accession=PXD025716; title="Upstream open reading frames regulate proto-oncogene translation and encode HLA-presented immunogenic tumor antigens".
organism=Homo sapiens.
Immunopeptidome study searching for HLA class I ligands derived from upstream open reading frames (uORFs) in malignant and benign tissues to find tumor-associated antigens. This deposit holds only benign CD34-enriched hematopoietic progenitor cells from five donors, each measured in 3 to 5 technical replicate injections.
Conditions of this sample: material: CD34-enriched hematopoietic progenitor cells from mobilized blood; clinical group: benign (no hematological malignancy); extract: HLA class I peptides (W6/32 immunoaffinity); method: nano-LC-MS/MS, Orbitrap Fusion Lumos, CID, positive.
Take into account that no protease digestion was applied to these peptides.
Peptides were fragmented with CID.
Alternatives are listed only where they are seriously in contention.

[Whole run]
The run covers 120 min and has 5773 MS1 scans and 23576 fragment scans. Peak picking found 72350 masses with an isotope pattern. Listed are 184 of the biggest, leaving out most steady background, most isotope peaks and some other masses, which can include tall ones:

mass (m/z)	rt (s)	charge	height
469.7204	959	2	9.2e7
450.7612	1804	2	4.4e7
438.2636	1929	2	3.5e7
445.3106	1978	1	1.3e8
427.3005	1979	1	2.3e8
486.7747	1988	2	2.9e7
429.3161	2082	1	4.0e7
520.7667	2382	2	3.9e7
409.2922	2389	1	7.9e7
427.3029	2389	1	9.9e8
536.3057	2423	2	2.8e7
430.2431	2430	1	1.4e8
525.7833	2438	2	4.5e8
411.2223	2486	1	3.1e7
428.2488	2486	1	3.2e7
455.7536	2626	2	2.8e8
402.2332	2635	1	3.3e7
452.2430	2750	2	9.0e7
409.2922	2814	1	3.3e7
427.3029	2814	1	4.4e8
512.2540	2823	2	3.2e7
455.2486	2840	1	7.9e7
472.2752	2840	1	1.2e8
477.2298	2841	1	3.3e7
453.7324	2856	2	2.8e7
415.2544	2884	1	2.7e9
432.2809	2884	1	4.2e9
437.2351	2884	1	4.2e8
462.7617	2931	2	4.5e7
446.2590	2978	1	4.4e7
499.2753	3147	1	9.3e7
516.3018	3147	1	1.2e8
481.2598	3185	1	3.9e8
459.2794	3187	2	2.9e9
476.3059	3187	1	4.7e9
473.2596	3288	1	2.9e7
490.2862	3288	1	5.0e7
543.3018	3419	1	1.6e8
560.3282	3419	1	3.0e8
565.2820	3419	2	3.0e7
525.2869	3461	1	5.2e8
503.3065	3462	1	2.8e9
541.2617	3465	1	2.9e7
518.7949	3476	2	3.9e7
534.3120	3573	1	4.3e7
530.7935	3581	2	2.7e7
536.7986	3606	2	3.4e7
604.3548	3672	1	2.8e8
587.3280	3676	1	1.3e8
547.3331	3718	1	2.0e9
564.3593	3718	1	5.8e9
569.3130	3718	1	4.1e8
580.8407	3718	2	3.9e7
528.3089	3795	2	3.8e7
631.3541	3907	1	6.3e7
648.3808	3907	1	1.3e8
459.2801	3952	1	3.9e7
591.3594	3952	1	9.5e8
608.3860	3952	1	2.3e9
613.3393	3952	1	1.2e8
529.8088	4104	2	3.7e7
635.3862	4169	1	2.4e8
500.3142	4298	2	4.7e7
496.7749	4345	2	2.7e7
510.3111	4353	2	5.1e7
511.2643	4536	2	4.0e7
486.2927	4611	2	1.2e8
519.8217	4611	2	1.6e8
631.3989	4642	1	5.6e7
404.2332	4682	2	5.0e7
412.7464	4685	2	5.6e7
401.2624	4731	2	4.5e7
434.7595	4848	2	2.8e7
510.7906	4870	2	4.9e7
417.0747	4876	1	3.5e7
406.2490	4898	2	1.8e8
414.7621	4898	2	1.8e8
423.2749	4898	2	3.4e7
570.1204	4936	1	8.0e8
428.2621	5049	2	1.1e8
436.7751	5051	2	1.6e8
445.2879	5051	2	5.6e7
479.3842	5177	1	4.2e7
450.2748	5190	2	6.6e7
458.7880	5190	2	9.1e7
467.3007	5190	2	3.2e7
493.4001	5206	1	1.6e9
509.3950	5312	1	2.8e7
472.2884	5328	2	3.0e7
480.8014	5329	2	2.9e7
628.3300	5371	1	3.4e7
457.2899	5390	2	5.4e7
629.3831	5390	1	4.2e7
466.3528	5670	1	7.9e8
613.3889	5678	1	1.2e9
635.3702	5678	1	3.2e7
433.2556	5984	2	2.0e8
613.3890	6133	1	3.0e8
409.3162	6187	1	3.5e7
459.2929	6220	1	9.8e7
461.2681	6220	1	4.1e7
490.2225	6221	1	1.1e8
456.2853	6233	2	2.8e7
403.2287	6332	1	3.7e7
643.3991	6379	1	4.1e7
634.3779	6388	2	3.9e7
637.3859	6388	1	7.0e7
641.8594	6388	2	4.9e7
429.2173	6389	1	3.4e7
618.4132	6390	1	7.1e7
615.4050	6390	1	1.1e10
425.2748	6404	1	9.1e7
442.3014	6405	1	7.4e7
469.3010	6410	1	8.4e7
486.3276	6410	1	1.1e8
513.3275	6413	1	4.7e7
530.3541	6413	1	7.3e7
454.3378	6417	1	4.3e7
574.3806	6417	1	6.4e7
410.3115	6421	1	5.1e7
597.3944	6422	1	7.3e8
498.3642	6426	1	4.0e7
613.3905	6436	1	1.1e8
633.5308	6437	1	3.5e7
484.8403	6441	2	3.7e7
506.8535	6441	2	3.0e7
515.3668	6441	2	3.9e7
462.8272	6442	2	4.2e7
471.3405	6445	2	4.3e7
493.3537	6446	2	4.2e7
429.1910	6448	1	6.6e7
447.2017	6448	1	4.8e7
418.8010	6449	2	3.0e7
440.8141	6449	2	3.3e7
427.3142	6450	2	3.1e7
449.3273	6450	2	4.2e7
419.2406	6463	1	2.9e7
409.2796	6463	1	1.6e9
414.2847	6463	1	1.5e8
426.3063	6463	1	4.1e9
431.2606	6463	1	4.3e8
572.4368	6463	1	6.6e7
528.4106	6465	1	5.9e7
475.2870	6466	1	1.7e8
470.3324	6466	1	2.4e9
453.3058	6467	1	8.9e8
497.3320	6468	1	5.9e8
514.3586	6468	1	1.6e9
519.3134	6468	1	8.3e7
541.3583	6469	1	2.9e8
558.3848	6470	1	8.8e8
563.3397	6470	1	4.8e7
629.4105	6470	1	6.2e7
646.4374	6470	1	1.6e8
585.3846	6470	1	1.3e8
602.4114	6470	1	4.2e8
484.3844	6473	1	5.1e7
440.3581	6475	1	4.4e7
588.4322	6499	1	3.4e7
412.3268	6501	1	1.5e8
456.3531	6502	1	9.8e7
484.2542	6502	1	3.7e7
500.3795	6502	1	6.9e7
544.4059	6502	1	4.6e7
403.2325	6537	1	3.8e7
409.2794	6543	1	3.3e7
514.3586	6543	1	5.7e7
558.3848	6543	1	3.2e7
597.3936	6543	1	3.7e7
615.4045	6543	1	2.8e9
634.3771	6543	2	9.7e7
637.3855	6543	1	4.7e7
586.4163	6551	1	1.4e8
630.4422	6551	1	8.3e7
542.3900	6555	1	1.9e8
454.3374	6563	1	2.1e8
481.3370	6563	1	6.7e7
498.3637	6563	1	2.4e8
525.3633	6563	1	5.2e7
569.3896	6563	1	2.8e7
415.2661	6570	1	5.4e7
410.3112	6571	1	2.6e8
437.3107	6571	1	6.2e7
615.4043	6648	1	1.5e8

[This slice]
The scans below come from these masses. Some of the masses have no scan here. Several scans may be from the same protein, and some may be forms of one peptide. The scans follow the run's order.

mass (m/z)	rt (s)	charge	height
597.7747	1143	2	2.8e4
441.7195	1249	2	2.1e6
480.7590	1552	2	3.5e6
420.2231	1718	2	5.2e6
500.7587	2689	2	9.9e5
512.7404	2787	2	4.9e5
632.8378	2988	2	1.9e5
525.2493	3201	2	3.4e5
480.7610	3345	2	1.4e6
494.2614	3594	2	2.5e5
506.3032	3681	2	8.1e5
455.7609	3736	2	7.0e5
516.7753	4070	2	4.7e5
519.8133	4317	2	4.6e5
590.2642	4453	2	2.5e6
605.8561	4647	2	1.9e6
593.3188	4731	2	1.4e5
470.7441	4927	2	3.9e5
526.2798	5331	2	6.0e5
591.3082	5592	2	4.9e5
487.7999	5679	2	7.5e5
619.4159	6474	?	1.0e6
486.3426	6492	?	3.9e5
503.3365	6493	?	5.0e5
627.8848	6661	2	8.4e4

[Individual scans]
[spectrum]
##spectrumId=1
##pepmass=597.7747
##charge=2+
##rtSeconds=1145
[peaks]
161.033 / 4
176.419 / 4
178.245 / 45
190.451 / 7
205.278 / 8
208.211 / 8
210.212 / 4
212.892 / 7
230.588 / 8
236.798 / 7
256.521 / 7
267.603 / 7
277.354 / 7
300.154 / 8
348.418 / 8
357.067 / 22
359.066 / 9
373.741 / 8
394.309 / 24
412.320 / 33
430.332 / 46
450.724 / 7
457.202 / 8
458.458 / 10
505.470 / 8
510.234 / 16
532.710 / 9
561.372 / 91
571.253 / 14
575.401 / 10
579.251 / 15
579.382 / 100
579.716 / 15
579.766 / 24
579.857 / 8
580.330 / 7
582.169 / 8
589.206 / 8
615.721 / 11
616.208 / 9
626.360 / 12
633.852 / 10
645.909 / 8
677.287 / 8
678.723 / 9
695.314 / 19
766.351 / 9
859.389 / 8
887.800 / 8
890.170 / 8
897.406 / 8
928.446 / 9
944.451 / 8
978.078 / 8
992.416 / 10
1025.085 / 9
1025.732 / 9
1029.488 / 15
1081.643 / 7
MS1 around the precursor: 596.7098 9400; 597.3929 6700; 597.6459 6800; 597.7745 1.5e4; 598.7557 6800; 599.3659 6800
Possible sequences:
* ALDEAGQRSTM(ox) (high, 90%)
Annotation:
y4	510.234
y6	695.314
y7	766.351
b3	300.154
b9	928.446
b10	1029.488
y9-H2O	992.416

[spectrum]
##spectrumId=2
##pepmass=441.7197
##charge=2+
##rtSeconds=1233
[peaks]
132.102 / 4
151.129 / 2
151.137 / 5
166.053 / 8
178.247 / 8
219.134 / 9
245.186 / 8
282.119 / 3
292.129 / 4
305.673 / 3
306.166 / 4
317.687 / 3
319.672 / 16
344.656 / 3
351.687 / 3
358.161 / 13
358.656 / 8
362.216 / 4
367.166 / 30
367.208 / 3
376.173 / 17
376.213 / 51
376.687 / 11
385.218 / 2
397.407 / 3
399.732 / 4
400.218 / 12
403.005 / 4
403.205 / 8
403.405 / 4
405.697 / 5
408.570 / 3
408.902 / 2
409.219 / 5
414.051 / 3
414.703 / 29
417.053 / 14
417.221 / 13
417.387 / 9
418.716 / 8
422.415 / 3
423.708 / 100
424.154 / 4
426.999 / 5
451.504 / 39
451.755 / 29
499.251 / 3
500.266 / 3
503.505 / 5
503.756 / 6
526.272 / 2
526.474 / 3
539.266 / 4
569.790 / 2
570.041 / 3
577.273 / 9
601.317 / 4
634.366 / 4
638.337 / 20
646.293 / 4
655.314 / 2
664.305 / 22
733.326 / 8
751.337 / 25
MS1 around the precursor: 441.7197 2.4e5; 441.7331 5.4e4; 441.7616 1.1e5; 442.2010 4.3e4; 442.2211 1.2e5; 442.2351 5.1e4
Possible sequences:
* GHSPPTSSL (very high, 99%)
Annotation:
y1	132.102
y2	219.134
y3	306.166
y6	601.317
b3	282.119
b6	577.273
b7	664.305
b8	751.337
b8++	376.173
b7-H2O	646.293
b8-H2O	733.326
b8-H2O++	367.166

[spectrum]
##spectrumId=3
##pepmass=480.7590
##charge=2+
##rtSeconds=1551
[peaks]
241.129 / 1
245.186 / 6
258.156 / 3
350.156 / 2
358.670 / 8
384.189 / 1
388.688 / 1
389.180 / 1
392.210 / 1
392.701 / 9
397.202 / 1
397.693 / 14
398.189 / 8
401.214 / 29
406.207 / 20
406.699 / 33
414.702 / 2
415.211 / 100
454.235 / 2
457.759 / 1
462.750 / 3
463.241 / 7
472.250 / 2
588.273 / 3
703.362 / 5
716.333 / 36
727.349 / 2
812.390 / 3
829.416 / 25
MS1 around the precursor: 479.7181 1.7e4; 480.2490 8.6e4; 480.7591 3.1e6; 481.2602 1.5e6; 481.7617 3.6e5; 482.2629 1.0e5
Possible sequences:
* TRTDNQIL (very high, 99%)
Annotation:
y2	245.186
y6	703.362
b2	258.156
b5	588.273
b6	716.333
b6++	358.670
b7	829.416
b7++	415.211
b2-NH3	241.129
b6-NH3++	350.156
b7-NH3	812.390
b7-H2O++	406.207
b7-NH3++	406.699
parent-NH3++	472.250

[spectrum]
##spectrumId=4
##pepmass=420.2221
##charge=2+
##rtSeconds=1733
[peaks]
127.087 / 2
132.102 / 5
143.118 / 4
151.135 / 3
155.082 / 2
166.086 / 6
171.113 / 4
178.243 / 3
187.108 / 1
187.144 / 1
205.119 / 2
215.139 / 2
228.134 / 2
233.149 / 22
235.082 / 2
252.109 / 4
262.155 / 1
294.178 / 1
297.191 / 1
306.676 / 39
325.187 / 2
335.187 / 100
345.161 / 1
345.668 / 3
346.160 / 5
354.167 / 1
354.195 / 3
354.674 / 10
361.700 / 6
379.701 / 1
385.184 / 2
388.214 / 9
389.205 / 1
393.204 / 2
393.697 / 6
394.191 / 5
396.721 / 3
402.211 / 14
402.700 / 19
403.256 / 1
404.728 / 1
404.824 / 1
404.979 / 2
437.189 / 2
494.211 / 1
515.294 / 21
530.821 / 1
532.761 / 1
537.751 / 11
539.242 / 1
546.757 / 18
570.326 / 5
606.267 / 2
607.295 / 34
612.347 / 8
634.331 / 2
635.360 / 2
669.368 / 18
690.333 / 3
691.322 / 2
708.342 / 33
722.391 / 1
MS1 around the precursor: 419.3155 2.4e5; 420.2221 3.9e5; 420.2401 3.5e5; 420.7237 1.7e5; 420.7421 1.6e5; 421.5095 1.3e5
Possible sequences:
* NHANGLTL (very high, 99%)
Annotation:
y1	132.102
y2	233.149
y4	403.256
b2	252.109
b4	437.189
b5	494.211
b6	607.295
b7	708.342
b7++	354.674
y2-H2O	215.139
y6-H2O	570.326
y7-H2O++	354.195
b2-NH3	235.082
b7-H2O	690.333
b7-NH3	691.322
b7-H2O++	345.668
b7-NH3++	346.160
Likely co-fragmented peptide: GLGPPGRSV (2+, m/z 420.24): b2 171.113, y2 205.119, b3 228.134, b4 325.187, y5 515.294, y6 612.347, b7 635.360, y7 669.368, b8 722.391

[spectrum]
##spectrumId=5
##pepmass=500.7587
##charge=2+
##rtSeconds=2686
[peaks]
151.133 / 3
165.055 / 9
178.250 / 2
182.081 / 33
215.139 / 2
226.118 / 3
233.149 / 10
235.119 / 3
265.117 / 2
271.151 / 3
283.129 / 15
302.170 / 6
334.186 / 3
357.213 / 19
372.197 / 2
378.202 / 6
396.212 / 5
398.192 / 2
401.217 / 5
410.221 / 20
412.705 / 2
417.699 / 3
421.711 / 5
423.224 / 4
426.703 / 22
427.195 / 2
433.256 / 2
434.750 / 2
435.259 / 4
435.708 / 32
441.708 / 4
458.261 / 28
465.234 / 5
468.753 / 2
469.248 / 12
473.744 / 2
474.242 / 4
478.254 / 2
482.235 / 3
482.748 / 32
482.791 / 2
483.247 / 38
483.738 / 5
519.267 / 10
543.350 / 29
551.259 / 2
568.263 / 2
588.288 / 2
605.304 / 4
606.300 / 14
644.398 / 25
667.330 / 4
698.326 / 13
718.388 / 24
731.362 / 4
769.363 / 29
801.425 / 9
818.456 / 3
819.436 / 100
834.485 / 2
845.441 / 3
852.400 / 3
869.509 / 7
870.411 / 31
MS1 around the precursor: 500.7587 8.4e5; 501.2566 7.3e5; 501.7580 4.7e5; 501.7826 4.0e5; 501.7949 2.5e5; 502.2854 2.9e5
Possible sequences:
* HPVVGDLTY (very high, 99%)
Annotation:
y1	182.081
y2	283.129
y3	396.212
y5	568.263
y6	667.330
b2	235.119
b3	334.186
b4	433.256
b6	605.304
b7	718.388
b8	819.436
b8++	410.221
y2-H2O	265.117
y3-H2O	378.202
y8-H2O	845.441
b8-H2O	801.425
b8-H2O++	401.217
Likely co-fragmented peptide: NRTFSYTL (2+, m/z 501.26): y2 233.149, b2 271.151, b3 372.197, y4 483.247, b4 519.267, b5 606.300, y6 731.362, b6 769.363, b7 870.411

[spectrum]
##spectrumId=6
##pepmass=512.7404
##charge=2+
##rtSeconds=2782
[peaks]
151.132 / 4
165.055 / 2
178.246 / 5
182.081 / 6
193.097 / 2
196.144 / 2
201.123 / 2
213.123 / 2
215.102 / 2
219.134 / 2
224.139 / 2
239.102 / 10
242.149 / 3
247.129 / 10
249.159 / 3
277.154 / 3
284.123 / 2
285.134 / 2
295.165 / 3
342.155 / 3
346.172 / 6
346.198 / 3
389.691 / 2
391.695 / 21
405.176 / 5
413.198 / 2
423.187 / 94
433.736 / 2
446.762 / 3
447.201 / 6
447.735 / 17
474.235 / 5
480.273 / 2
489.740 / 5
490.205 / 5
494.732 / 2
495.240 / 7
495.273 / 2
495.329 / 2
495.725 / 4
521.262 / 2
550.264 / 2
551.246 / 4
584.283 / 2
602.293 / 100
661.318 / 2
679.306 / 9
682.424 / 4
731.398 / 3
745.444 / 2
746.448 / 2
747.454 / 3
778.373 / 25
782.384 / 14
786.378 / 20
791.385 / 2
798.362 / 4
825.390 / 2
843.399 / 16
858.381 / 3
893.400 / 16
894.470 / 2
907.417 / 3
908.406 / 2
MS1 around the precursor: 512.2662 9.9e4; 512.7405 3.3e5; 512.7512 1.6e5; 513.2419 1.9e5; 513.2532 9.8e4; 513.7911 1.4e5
Possible sequences:
* TPFQQPSGY (very high, 99%)
Annotation:
y1	182.081
y2	239.102
y4	423.187
y5	551.246
y6	679.306
b3	346.172
b4	474.235
b5	602.293
b7	786.378
b8	843.399
y4-H2O	405.176
b5-H2O	584.283
b8-H2O	825.390

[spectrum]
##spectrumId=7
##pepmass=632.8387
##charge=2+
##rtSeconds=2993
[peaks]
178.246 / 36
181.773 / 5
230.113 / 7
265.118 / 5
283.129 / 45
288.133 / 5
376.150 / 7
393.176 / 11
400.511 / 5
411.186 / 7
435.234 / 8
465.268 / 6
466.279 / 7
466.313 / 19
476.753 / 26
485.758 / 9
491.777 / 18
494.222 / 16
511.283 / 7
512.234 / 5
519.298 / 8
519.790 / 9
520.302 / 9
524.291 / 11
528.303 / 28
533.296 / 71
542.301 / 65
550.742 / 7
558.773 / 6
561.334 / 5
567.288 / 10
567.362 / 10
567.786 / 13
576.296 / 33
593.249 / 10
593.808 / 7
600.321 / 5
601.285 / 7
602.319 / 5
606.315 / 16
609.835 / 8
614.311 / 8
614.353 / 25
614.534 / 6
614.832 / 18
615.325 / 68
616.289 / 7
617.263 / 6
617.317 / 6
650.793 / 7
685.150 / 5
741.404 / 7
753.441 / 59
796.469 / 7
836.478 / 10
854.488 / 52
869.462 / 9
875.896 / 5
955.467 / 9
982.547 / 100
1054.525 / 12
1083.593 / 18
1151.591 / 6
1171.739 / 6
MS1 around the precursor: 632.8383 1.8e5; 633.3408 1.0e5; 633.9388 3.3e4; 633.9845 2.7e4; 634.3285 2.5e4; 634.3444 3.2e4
Possible sequences:
* LPVRTWTQTY (very high, 99%)
Annotation:
y2	283.129
y3	411.186
y4	512.234
y7	955.467
y8	1054.525
y9	1151.591
y9++	576.296
b4	466.313
b5	567.362
b6	753.441
b7	854.488
b8	982.547
b8++	491.777
b9	1083.593
b9++	542.301
y2-H2O	265.118
y3-H2O	393.176
y4-H2O	494.222
y9-H2O++	567.288
y9-NH3++	567.786
b7-H2O	836.478
b9-H2O++	533.296
int(TQ)	230.113
int(TW)	288.133
int(PVRTWT)	741.404

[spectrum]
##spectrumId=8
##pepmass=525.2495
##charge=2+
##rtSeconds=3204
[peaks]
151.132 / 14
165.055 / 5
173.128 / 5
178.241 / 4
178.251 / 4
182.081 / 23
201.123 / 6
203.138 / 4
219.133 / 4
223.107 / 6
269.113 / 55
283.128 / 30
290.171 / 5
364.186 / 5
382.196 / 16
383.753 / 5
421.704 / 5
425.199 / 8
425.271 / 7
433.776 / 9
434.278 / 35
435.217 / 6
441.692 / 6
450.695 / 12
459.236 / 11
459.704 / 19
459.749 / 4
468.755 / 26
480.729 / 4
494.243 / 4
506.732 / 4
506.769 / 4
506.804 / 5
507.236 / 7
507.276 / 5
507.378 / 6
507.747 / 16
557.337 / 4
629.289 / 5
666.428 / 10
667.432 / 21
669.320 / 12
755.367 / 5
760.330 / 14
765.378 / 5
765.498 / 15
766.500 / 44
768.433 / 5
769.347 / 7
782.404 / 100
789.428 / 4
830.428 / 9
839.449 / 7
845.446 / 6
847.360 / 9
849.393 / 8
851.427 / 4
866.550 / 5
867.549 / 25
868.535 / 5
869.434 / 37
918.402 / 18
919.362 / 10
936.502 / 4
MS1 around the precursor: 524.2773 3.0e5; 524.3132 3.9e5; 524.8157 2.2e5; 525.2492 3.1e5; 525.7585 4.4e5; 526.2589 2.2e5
Possible sequences:
* ERDDLMSAL (high, 90%)
Annotation:
y2	203.138
y3	290.171
b5	629.289
b6	760.330
b7	847.360
b8	918.402
b8++	459.704
b8-H2O++	450.695
Likely co-fragmented peptide: QPSENLISY (2+, m/z 525.76): y1 182.081, y2 269.113, y3 382.196, b6 669.320, b7 782.404, b8 869.434

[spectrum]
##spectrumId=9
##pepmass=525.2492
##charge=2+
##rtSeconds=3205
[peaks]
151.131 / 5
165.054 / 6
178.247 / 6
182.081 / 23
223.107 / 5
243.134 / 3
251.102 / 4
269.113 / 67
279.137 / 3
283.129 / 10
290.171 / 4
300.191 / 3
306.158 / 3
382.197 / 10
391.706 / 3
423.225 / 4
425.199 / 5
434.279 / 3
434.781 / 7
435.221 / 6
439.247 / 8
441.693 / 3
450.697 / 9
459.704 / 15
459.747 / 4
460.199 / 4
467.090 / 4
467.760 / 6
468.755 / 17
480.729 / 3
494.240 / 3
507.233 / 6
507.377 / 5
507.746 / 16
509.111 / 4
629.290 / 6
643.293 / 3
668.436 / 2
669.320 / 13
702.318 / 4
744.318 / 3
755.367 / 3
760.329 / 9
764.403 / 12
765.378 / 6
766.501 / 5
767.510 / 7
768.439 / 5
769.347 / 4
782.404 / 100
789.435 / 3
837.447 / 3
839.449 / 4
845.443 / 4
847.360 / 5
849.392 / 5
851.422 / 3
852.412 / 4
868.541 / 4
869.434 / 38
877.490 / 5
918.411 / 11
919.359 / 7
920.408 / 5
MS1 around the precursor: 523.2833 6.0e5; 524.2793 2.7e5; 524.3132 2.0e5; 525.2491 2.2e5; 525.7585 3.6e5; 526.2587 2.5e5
The same precursor as scan 8 and at about the same time. The peaks in common include scan 8's b5, b6, b7, b8++ and y3.
Possible sequences:
* ERDDLMSAL (high, 90%)
Annotation:
y3	290.171
b5	629.290
b6	760.329
b7	847.360
b8++	459.704
b8-H2O++	450.697
Likely co-fragmented peptide: QPSENLISY (2+, m/z 525.76): y1 182.081, y2 269.113, y3 382.197, b6 669.320, b7 782.404, b8 869.434

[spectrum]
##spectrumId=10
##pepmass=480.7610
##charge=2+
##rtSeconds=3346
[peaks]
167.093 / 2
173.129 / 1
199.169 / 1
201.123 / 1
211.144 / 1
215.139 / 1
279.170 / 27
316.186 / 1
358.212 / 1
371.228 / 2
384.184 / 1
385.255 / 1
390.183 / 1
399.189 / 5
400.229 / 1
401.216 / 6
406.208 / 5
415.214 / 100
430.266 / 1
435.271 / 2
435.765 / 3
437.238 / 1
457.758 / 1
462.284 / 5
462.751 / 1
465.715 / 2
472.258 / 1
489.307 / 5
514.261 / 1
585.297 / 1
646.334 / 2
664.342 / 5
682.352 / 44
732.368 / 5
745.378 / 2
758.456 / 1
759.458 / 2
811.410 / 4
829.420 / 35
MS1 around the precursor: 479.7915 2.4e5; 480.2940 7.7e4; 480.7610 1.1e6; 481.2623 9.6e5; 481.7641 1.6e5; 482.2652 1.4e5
Possible sequences:
* ERADPLFL (high, 90%)
Annotation:
y2	279.170
y4	489.307
b6	682.352
b7	829.420
b7++	415.214
b6-H2O	664.342
b7-H2O	811.410
b7-H2O++	406.208
int(PL)	211.144
int(PLF)	358.212

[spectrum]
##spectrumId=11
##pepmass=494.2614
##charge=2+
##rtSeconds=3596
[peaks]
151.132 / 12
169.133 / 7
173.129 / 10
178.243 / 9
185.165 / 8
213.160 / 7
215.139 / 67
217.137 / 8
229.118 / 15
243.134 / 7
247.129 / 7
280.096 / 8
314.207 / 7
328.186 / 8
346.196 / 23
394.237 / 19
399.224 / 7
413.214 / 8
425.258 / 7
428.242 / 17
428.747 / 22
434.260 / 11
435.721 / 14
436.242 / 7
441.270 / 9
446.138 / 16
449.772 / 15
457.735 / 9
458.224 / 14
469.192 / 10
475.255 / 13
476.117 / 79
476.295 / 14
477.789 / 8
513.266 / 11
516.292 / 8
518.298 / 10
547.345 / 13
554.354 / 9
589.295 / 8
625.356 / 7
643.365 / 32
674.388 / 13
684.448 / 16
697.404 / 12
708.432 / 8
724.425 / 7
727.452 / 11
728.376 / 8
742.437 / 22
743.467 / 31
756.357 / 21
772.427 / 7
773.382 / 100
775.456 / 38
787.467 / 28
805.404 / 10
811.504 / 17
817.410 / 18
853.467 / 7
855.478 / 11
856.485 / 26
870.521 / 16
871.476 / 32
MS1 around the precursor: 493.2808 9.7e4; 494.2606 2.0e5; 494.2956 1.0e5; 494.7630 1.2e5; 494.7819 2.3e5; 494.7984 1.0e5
Possible sequences:
* AVLDNPYPV (very high, 99%)
Annotation:
y2	215.139
y4	475.255
y5	589.295
y7	817.410
b4	399.224
b5	513.266
b7	773.382
b7-NH3	756.357
Likely co-fragmented peptide: VLDLLKTSV (2+, m/z 494.31): b2 213.160, b3 328.186, y4 434.260, b4 441.270, y5 547.345, b5 554.354, y7 775.456

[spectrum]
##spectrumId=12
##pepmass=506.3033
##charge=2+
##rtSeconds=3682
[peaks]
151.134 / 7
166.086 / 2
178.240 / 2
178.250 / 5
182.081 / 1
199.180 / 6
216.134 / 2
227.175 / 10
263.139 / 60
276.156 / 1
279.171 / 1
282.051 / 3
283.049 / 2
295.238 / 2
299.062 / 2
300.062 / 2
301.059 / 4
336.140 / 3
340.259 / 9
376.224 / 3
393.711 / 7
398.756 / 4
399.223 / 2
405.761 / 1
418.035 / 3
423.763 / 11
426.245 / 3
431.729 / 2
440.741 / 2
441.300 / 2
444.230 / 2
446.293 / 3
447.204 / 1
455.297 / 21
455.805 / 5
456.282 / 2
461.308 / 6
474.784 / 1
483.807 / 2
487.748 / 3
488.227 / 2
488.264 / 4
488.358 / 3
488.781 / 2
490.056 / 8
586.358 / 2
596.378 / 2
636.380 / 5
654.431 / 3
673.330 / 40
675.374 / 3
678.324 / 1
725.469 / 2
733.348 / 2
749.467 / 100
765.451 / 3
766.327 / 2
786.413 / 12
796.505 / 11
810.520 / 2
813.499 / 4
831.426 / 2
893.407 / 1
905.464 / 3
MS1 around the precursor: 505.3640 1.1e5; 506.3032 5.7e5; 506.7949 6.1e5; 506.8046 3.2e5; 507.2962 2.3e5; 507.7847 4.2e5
Possible sequences:
* TPARPLLPF (very high, 99%)
Annotation:
y1	166.086
y2	263.139
y3	376.224
y5	586.358
y7	813.499
b4	426.245
b6	636.380
b7	749.467
b8++	423.763
int(LL-CO)	199.180
int(LL)	227.175

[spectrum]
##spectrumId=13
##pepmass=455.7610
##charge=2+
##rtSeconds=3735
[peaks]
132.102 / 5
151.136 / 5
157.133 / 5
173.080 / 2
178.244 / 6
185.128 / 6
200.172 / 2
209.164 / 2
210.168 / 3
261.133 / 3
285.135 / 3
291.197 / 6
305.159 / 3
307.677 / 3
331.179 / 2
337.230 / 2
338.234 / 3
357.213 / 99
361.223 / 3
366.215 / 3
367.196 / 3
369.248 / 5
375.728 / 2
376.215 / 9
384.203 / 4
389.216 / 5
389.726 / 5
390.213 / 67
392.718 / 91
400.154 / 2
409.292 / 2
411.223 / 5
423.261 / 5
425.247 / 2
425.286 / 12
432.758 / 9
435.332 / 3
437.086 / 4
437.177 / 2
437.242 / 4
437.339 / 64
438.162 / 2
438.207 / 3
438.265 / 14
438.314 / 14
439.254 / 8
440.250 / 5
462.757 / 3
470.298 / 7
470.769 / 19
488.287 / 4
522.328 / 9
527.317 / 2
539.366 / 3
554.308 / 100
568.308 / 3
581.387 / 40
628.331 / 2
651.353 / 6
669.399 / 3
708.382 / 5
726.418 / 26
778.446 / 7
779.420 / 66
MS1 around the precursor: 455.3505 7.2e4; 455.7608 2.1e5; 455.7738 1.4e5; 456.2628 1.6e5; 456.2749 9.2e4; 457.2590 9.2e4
Possible sequences:
* FHVGLPGAL (very high, 99%)
Annotation:
y1	132.102
y4	357.213
y5	470.298
y6	527.317
b2	285.135
b3	384.203
b5	554.308
b7	708.382
b8	779.420
b8++	390.213
y2-H2O	185.128

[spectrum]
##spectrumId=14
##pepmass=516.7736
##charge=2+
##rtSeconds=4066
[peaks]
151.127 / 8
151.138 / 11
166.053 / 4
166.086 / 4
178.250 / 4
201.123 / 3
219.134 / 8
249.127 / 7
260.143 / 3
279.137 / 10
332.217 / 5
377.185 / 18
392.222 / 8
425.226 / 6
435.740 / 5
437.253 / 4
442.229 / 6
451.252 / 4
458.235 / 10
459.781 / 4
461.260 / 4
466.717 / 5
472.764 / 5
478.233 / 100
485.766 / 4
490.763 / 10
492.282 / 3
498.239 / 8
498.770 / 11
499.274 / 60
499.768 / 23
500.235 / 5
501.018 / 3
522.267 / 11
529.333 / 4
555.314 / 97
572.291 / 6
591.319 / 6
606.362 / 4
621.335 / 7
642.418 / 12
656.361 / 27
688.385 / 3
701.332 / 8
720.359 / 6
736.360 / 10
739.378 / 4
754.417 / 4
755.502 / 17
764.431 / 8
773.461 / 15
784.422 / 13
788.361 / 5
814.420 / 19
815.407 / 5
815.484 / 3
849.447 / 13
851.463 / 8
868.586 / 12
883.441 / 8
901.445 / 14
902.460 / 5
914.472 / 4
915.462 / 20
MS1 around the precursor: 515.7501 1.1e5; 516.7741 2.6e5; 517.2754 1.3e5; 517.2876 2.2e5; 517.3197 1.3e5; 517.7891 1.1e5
Possible sequences:
* ALQELTQMV (very high, 99%)
Annotation:
y2	249.127
y3	377.185
y4	478.233
y5	591.319
y6	720.359
b4	442.229
b5	555.314
b6	656.361
b7	784.422
b8	915.462

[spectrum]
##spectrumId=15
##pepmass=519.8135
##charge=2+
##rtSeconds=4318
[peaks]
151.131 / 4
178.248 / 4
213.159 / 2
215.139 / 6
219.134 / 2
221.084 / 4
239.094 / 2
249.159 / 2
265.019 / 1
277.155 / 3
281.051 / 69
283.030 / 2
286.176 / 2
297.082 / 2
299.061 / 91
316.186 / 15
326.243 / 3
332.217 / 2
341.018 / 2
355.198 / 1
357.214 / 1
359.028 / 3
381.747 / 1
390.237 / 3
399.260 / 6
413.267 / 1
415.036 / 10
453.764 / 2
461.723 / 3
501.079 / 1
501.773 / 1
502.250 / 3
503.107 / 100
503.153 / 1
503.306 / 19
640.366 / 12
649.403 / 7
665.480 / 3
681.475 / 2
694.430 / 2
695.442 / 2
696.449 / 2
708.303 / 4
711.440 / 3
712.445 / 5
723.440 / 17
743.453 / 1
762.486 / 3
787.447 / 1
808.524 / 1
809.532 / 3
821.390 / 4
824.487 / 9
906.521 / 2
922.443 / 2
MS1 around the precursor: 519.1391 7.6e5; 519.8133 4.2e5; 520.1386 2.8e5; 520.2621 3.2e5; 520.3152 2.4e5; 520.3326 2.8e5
Possible sequences:
* TLALPAGVTPV (high, 90%)
Annotation:
y3	316.186
y7	640.366
b2	215.139
b3	286.176
b4	399.260
b8	723.440
b9	824.487
a8	695.442

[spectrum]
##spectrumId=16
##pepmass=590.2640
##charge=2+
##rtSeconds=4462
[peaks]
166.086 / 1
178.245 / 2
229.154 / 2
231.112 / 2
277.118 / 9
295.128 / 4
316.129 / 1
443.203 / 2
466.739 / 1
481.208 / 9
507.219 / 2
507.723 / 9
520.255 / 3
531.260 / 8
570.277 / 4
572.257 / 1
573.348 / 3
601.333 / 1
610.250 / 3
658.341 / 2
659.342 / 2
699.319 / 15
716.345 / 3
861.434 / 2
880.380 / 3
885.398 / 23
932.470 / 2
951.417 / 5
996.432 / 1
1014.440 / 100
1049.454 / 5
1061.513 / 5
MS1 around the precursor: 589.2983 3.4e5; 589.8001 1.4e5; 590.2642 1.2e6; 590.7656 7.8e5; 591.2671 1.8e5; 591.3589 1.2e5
Possible sequences:
* LPTEEEWEF (very high, 99%)
Annotation:
y1	166.086
y2	295.128
y3	481.208
y4	610.250
b5	570.277
b6	699.319
b7	885.398
b8	1014.440
y2-H2O	277.118
b8-H2O	996.432
int(EW)	316.129

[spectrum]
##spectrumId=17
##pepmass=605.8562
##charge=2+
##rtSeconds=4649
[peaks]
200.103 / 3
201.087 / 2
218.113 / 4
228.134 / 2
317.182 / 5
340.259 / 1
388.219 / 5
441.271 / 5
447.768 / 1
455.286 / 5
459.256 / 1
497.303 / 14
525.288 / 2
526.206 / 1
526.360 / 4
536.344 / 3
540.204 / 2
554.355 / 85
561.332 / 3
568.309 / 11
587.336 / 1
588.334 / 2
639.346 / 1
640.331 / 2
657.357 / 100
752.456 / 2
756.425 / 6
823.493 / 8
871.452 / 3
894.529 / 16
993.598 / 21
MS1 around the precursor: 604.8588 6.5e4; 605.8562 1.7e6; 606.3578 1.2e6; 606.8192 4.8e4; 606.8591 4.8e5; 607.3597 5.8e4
Possible sequences:
* LLLDVPTAAVQA (very high, 99%)
Annotation:
y2	218.113
y3	317.182
y4	388.219
y5	459.256
y7	657.357
y8	756.425
y9	871.452
b3	340.259
b4	455.286
b5	554.355
b7	752.456
b8	823.493
b9	894.529
b10	993.598
y2-H2O	200.103
y2-NH3	201.087
y7-H2O	639.346
y7-NH3	640.331
b5-H2O	536.344
a5	526.360
int(VQ)	228.134
int(LLDV)	441.271
int(PTAAVQ)	568.309

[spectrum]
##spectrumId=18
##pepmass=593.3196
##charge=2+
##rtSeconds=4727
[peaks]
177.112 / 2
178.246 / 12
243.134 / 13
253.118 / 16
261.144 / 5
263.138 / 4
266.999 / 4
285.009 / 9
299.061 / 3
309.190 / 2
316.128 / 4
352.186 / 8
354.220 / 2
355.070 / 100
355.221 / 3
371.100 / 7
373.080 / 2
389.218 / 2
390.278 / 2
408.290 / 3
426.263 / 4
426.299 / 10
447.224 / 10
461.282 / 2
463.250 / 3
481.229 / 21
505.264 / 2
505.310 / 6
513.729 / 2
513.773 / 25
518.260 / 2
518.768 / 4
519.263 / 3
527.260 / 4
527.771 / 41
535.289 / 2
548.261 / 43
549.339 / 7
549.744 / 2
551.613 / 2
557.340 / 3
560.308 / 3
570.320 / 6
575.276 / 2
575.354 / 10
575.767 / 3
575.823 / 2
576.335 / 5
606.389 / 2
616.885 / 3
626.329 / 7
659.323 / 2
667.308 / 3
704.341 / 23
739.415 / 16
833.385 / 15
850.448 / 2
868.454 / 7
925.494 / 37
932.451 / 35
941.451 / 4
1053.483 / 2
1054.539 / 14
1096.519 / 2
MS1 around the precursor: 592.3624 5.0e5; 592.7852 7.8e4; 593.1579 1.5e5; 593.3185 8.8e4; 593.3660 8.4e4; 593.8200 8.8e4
Possible sequences:
* FLHEVLWEL (very high, 99%)
Annotation:
y2	261.144
y3	447.224
y4	560.308
b4	527.260
b5	626.329
b6	739.415
b7	925.494
b7++	463.250
b8	1054.539
b8++	527.771
y2-H2O	243.134
b8-H2O++	518.768
Likely co-fragmented peptide: FLQEWEVYA (2+, m/z 592.79): y2 253.118, y3 352.186, b3 389.218, y4 481.229, b4 518.260, y5 667.308, b5 704.341, b6 833.385, b7 932.451

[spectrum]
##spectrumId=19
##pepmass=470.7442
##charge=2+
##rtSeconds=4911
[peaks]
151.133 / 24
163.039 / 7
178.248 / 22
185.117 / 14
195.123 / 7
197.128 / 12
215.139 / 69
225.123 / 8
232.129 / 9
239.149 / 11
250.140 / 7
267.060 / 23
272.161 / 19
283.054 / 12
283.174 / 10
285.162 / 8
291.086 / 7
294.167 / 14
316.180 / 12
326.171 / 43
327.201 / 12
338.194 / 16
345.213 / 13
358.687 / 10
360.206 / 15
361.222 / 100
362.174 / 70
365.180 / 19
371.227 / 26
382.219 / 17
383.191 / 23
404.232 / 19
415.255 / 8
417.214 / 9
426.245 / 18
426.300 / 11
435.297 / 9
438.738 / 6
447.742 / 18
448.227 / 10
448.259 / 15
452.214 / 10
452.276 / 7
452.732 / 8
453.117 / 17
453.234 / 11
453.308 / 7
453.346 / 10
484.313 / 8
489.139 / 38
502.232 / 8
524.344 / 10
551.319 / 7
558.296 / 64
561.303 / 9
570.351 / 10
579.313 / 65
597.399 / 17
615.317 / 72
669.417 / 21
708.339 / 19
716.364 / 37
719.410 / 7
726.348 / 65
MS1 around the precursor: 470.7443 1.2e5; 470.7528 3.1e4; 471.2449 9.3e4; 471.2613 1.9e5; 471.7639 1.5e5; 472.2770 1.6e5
Possible sequences:
* (pyro)-QLTGPVM(ox)PV (very high, 99%)
Annotation:
y2	215.139
y3	362.174
y5	558.296
y6	615.317
y7	716.364
b2	225.123
b3	326.171
b4	383.191
b6	579.313
b7	726.348
b4-H2O	365.180
b6-H2O	561.303
b7-H2O	708.339
a2	197.128
a6	551.319
int(LTG)	272.161

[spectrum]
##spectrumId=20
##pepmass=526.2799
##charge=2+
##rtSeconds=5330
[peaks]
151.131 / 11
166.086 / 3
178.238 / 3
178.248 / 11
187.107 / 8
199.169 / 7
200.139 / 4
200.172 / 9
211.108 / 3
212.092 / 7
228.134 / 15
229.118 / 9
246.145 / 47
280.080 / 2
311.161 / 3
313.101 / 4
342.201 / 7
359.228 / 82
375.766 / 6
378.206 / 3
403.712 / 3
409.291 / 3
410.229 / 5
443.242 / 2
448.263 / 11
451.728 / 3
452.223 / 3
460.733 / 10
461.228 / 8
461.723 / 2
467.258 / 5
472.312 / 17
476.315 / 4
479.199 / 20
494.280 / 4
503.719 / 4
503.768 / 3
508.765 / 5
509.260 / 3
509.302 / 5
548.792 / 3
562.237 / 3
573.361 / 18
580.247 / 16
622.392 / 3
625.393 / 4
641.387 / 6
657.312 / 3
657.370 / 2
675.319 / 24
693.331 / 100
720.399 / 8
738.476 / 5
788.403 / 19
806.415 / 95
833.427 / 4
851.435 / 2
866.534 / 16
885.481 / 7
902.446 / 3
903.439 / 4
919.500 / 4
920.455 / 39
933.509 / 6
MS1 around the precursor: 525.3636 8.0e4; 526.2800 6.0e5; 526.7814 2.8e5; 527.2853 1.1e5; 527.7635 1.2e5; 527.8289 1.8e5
Possible sequences:
* SLMM(ox)TIINL (high, 95%)
Annotation:
y2	246.145
y3	359.228
y4	472.312
y5	573.361
y6	720.399
y7	851.435
b4	479.199
b5	580.247
b6	693.331
b7	806.415
b8	920.455
y2-H2O	228.134
y2-NH3	229.118
y3-NH3	342.201
y7-H2O	833.427
b5-H2O	562.237
b6-H2O	675.319
b7-H2O	788.403
b8-H2O	902.446
b8-NH3	903.439
parent-CH4SO++	494.280

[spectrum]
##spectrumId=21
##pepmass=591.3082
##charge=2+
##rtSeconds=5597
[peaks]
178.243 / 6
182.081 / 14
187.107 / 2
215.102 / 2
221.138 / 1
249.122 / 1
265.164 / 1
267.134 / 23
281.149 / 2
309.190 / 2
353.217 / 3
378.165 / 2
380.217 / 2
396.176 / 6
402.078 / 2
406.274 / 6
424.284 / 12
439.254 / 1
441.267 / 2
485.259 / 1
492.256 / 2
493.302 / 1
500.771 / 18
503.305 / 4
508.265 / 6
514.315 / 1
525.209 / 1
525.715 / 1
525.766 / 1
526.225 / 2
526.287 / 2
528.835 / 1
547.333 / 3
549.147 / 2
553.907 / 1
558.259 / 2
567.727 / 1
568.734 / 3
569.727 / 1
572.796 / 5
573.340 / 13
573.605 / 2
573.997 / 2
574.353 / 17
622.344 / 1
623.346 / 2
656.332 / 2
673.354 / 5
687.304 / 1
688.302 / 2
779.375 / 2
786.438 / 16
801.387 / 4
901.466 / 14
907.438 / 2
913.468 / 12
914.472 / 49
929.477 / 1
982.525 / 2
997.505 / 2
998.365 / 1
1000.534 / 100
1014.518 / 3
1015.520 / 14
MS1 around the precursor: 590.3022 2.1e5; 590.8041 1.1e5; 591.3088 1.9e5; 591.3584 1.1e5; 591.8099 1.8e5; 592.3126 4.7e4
Possible sequences:
* LPLDSFIDVY (very high, 99%)
Annotation:
y1	182.081
y2	281.149
y3	396.176
y5	656.332
b4	439.254
b5	526.287
b6	673.354
b7	786.438
b8	901.466
b9	1000.534
y3-H2O	378.165
b9-H2O	982.525

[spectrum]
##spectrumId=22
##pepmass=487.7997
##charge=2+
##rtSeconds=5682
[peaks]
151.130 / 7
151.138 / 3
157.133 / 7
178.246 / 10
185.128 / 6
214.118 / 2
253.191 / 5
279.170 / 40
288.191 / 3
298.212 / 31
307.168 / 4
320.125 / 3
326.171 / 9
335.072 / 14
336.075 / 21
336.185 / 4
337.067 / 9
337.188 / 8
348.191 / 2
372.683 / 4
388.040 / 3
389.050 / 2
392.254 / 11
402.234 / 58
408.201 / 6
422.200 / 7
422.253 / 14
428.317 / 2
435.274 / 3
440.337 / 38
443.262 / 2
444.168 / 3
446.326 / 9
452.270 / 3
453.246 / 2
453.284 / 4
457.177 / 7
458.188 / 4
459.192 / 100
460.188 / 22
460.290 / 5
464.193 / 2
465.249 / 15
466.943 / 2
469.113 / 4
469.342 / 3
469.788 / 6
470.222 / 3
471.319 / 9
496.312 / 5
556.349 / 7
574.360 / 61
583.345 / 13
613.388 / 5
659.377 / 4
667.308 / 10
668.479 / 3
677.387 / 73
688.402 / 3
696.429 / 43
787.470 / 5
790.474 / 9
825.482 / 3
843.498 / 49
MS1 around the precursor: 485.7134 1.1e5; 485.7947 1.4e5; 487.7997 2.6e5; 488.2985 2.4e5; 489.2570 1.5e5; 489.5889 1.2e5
Possible sequences:
* AILPTSIFL (very high, 99%)
Annotation:
y2	279.170
y3	392.254
y6	677.387
y7	790.474
b2	185.128
b3	298.212
b5	496.312
b6	583.345
b7	696.429
b8	843.498
y6-H2O	659.377
b8-H2O	825.482
a2	157.133
Likely co-fragmented peptide: FLSLINVGL (2+, m/z 488.30): y3 288.191, b3 348.191, y4 402.234, b5 574.360, b6 688.402, b7 787.470

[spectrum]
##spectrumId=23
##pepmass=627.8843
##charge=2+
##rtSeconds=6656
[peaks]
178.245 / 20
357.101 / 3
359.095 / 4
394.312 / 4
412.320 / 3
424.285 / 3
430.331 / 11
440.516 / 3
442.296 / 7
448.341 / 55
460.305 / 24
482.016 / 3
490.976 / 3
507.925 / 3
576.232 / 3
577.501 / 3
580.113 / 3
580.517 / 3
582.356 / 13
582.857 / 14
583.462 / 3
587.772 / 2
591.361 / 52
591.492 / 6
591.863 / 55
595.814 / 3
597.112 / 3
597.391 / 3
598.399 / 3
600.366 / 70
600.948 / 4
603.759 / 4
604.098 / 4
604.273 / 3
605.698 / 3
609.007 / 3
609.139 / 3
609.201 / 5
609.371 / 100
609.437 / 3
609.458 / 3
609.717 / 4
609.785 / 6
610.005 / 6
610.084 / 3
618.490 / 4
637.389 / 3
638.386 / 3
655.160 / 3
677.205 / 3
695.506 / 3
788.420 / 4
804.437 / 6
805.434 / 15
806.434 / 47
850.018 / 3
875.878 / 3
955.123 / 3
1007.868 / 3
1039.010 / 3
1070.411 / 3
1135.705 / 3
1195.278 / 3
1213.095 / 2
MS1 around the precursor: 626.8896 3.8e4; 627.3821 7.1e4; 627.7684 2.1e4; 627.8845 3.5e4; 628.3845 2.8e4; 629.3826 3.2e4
Possible sequences: no confident match

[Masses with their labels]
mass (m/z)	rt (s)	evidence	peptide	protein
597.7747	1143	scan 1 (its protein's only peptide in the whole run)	ALDEAGQRSTM(ox)	CYBRD1 (rests on one peptide)
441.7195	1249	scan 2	GHSPPTSSL	JAK3
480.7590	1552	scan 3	TRTDNQIL	JAK3
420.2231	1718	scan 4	NHANGLTL	PPP2CA (or a close relative)
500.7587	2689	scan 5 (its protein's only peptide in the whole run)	HPVVGDLTY	RPUSD1 (rests on one peptide)
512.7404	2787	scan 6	TPFQQPSGY	UBAP2L
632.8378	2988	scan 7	LPVRTWTQTY	TOP2A
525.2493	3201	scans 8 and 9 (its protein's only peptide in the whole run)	ERDDLMSAL	SDCCAG8 (rests on one peptide)
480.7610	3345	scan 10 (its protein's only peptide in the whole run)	ERADPLFL	MARCHF5 (rests on one peptide)
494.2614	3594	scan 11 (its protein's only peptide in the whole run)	AVLDNPYPV	GSS (rests on one peptide)
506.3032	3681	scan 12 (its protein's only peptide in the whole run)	TPARPLLPF	GGA3 (rests on one peptide)
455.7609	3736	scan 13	FHVGLPGAL	JAK3
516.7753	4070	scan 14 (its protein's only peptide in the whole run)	ALQELTQMV	CIC (rests on one peptide)
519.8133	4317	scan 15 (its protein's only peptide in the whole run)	TLALPAGVTPV	GTF2A1 (rests on one peptide)
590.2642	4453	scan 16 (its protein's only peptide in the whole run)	LPTEEEWEF	SUMF2 (rests on one peptide)
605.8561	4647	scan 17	LLLDVPTAAVQA	IFI30
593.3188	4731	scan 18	FLHEVLWEL	SETX
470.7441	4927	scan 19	(pyro)-QLTGPVM(ox)PV	RPL13
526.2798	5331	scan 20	SLMM(ox)TIINL	TOP2A
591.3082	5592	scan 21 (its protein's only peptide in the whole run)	LPLDSFIDVY	VPS37B (rests on one peptide)
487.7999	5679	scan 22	AILPTSIFL	PRMT5
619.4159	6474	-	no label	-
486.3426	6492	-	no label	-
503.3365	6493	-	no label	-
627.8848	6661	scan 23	no label	-

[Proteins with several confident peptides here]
- Scans 2, 3 and 13: 3 peptides of Tyrosine-protein kinase JAK3 (JAK3, P52333). These scans cover residues 254-262, 321-328 and 491-499 of its 1124 residues.
- Scans 7 and 20: 2 peptides of DNA topoisomerase 2-alpha (TOP2A, P11388). These scans cover residues 763-771 and 926-935 of its 1531 residues.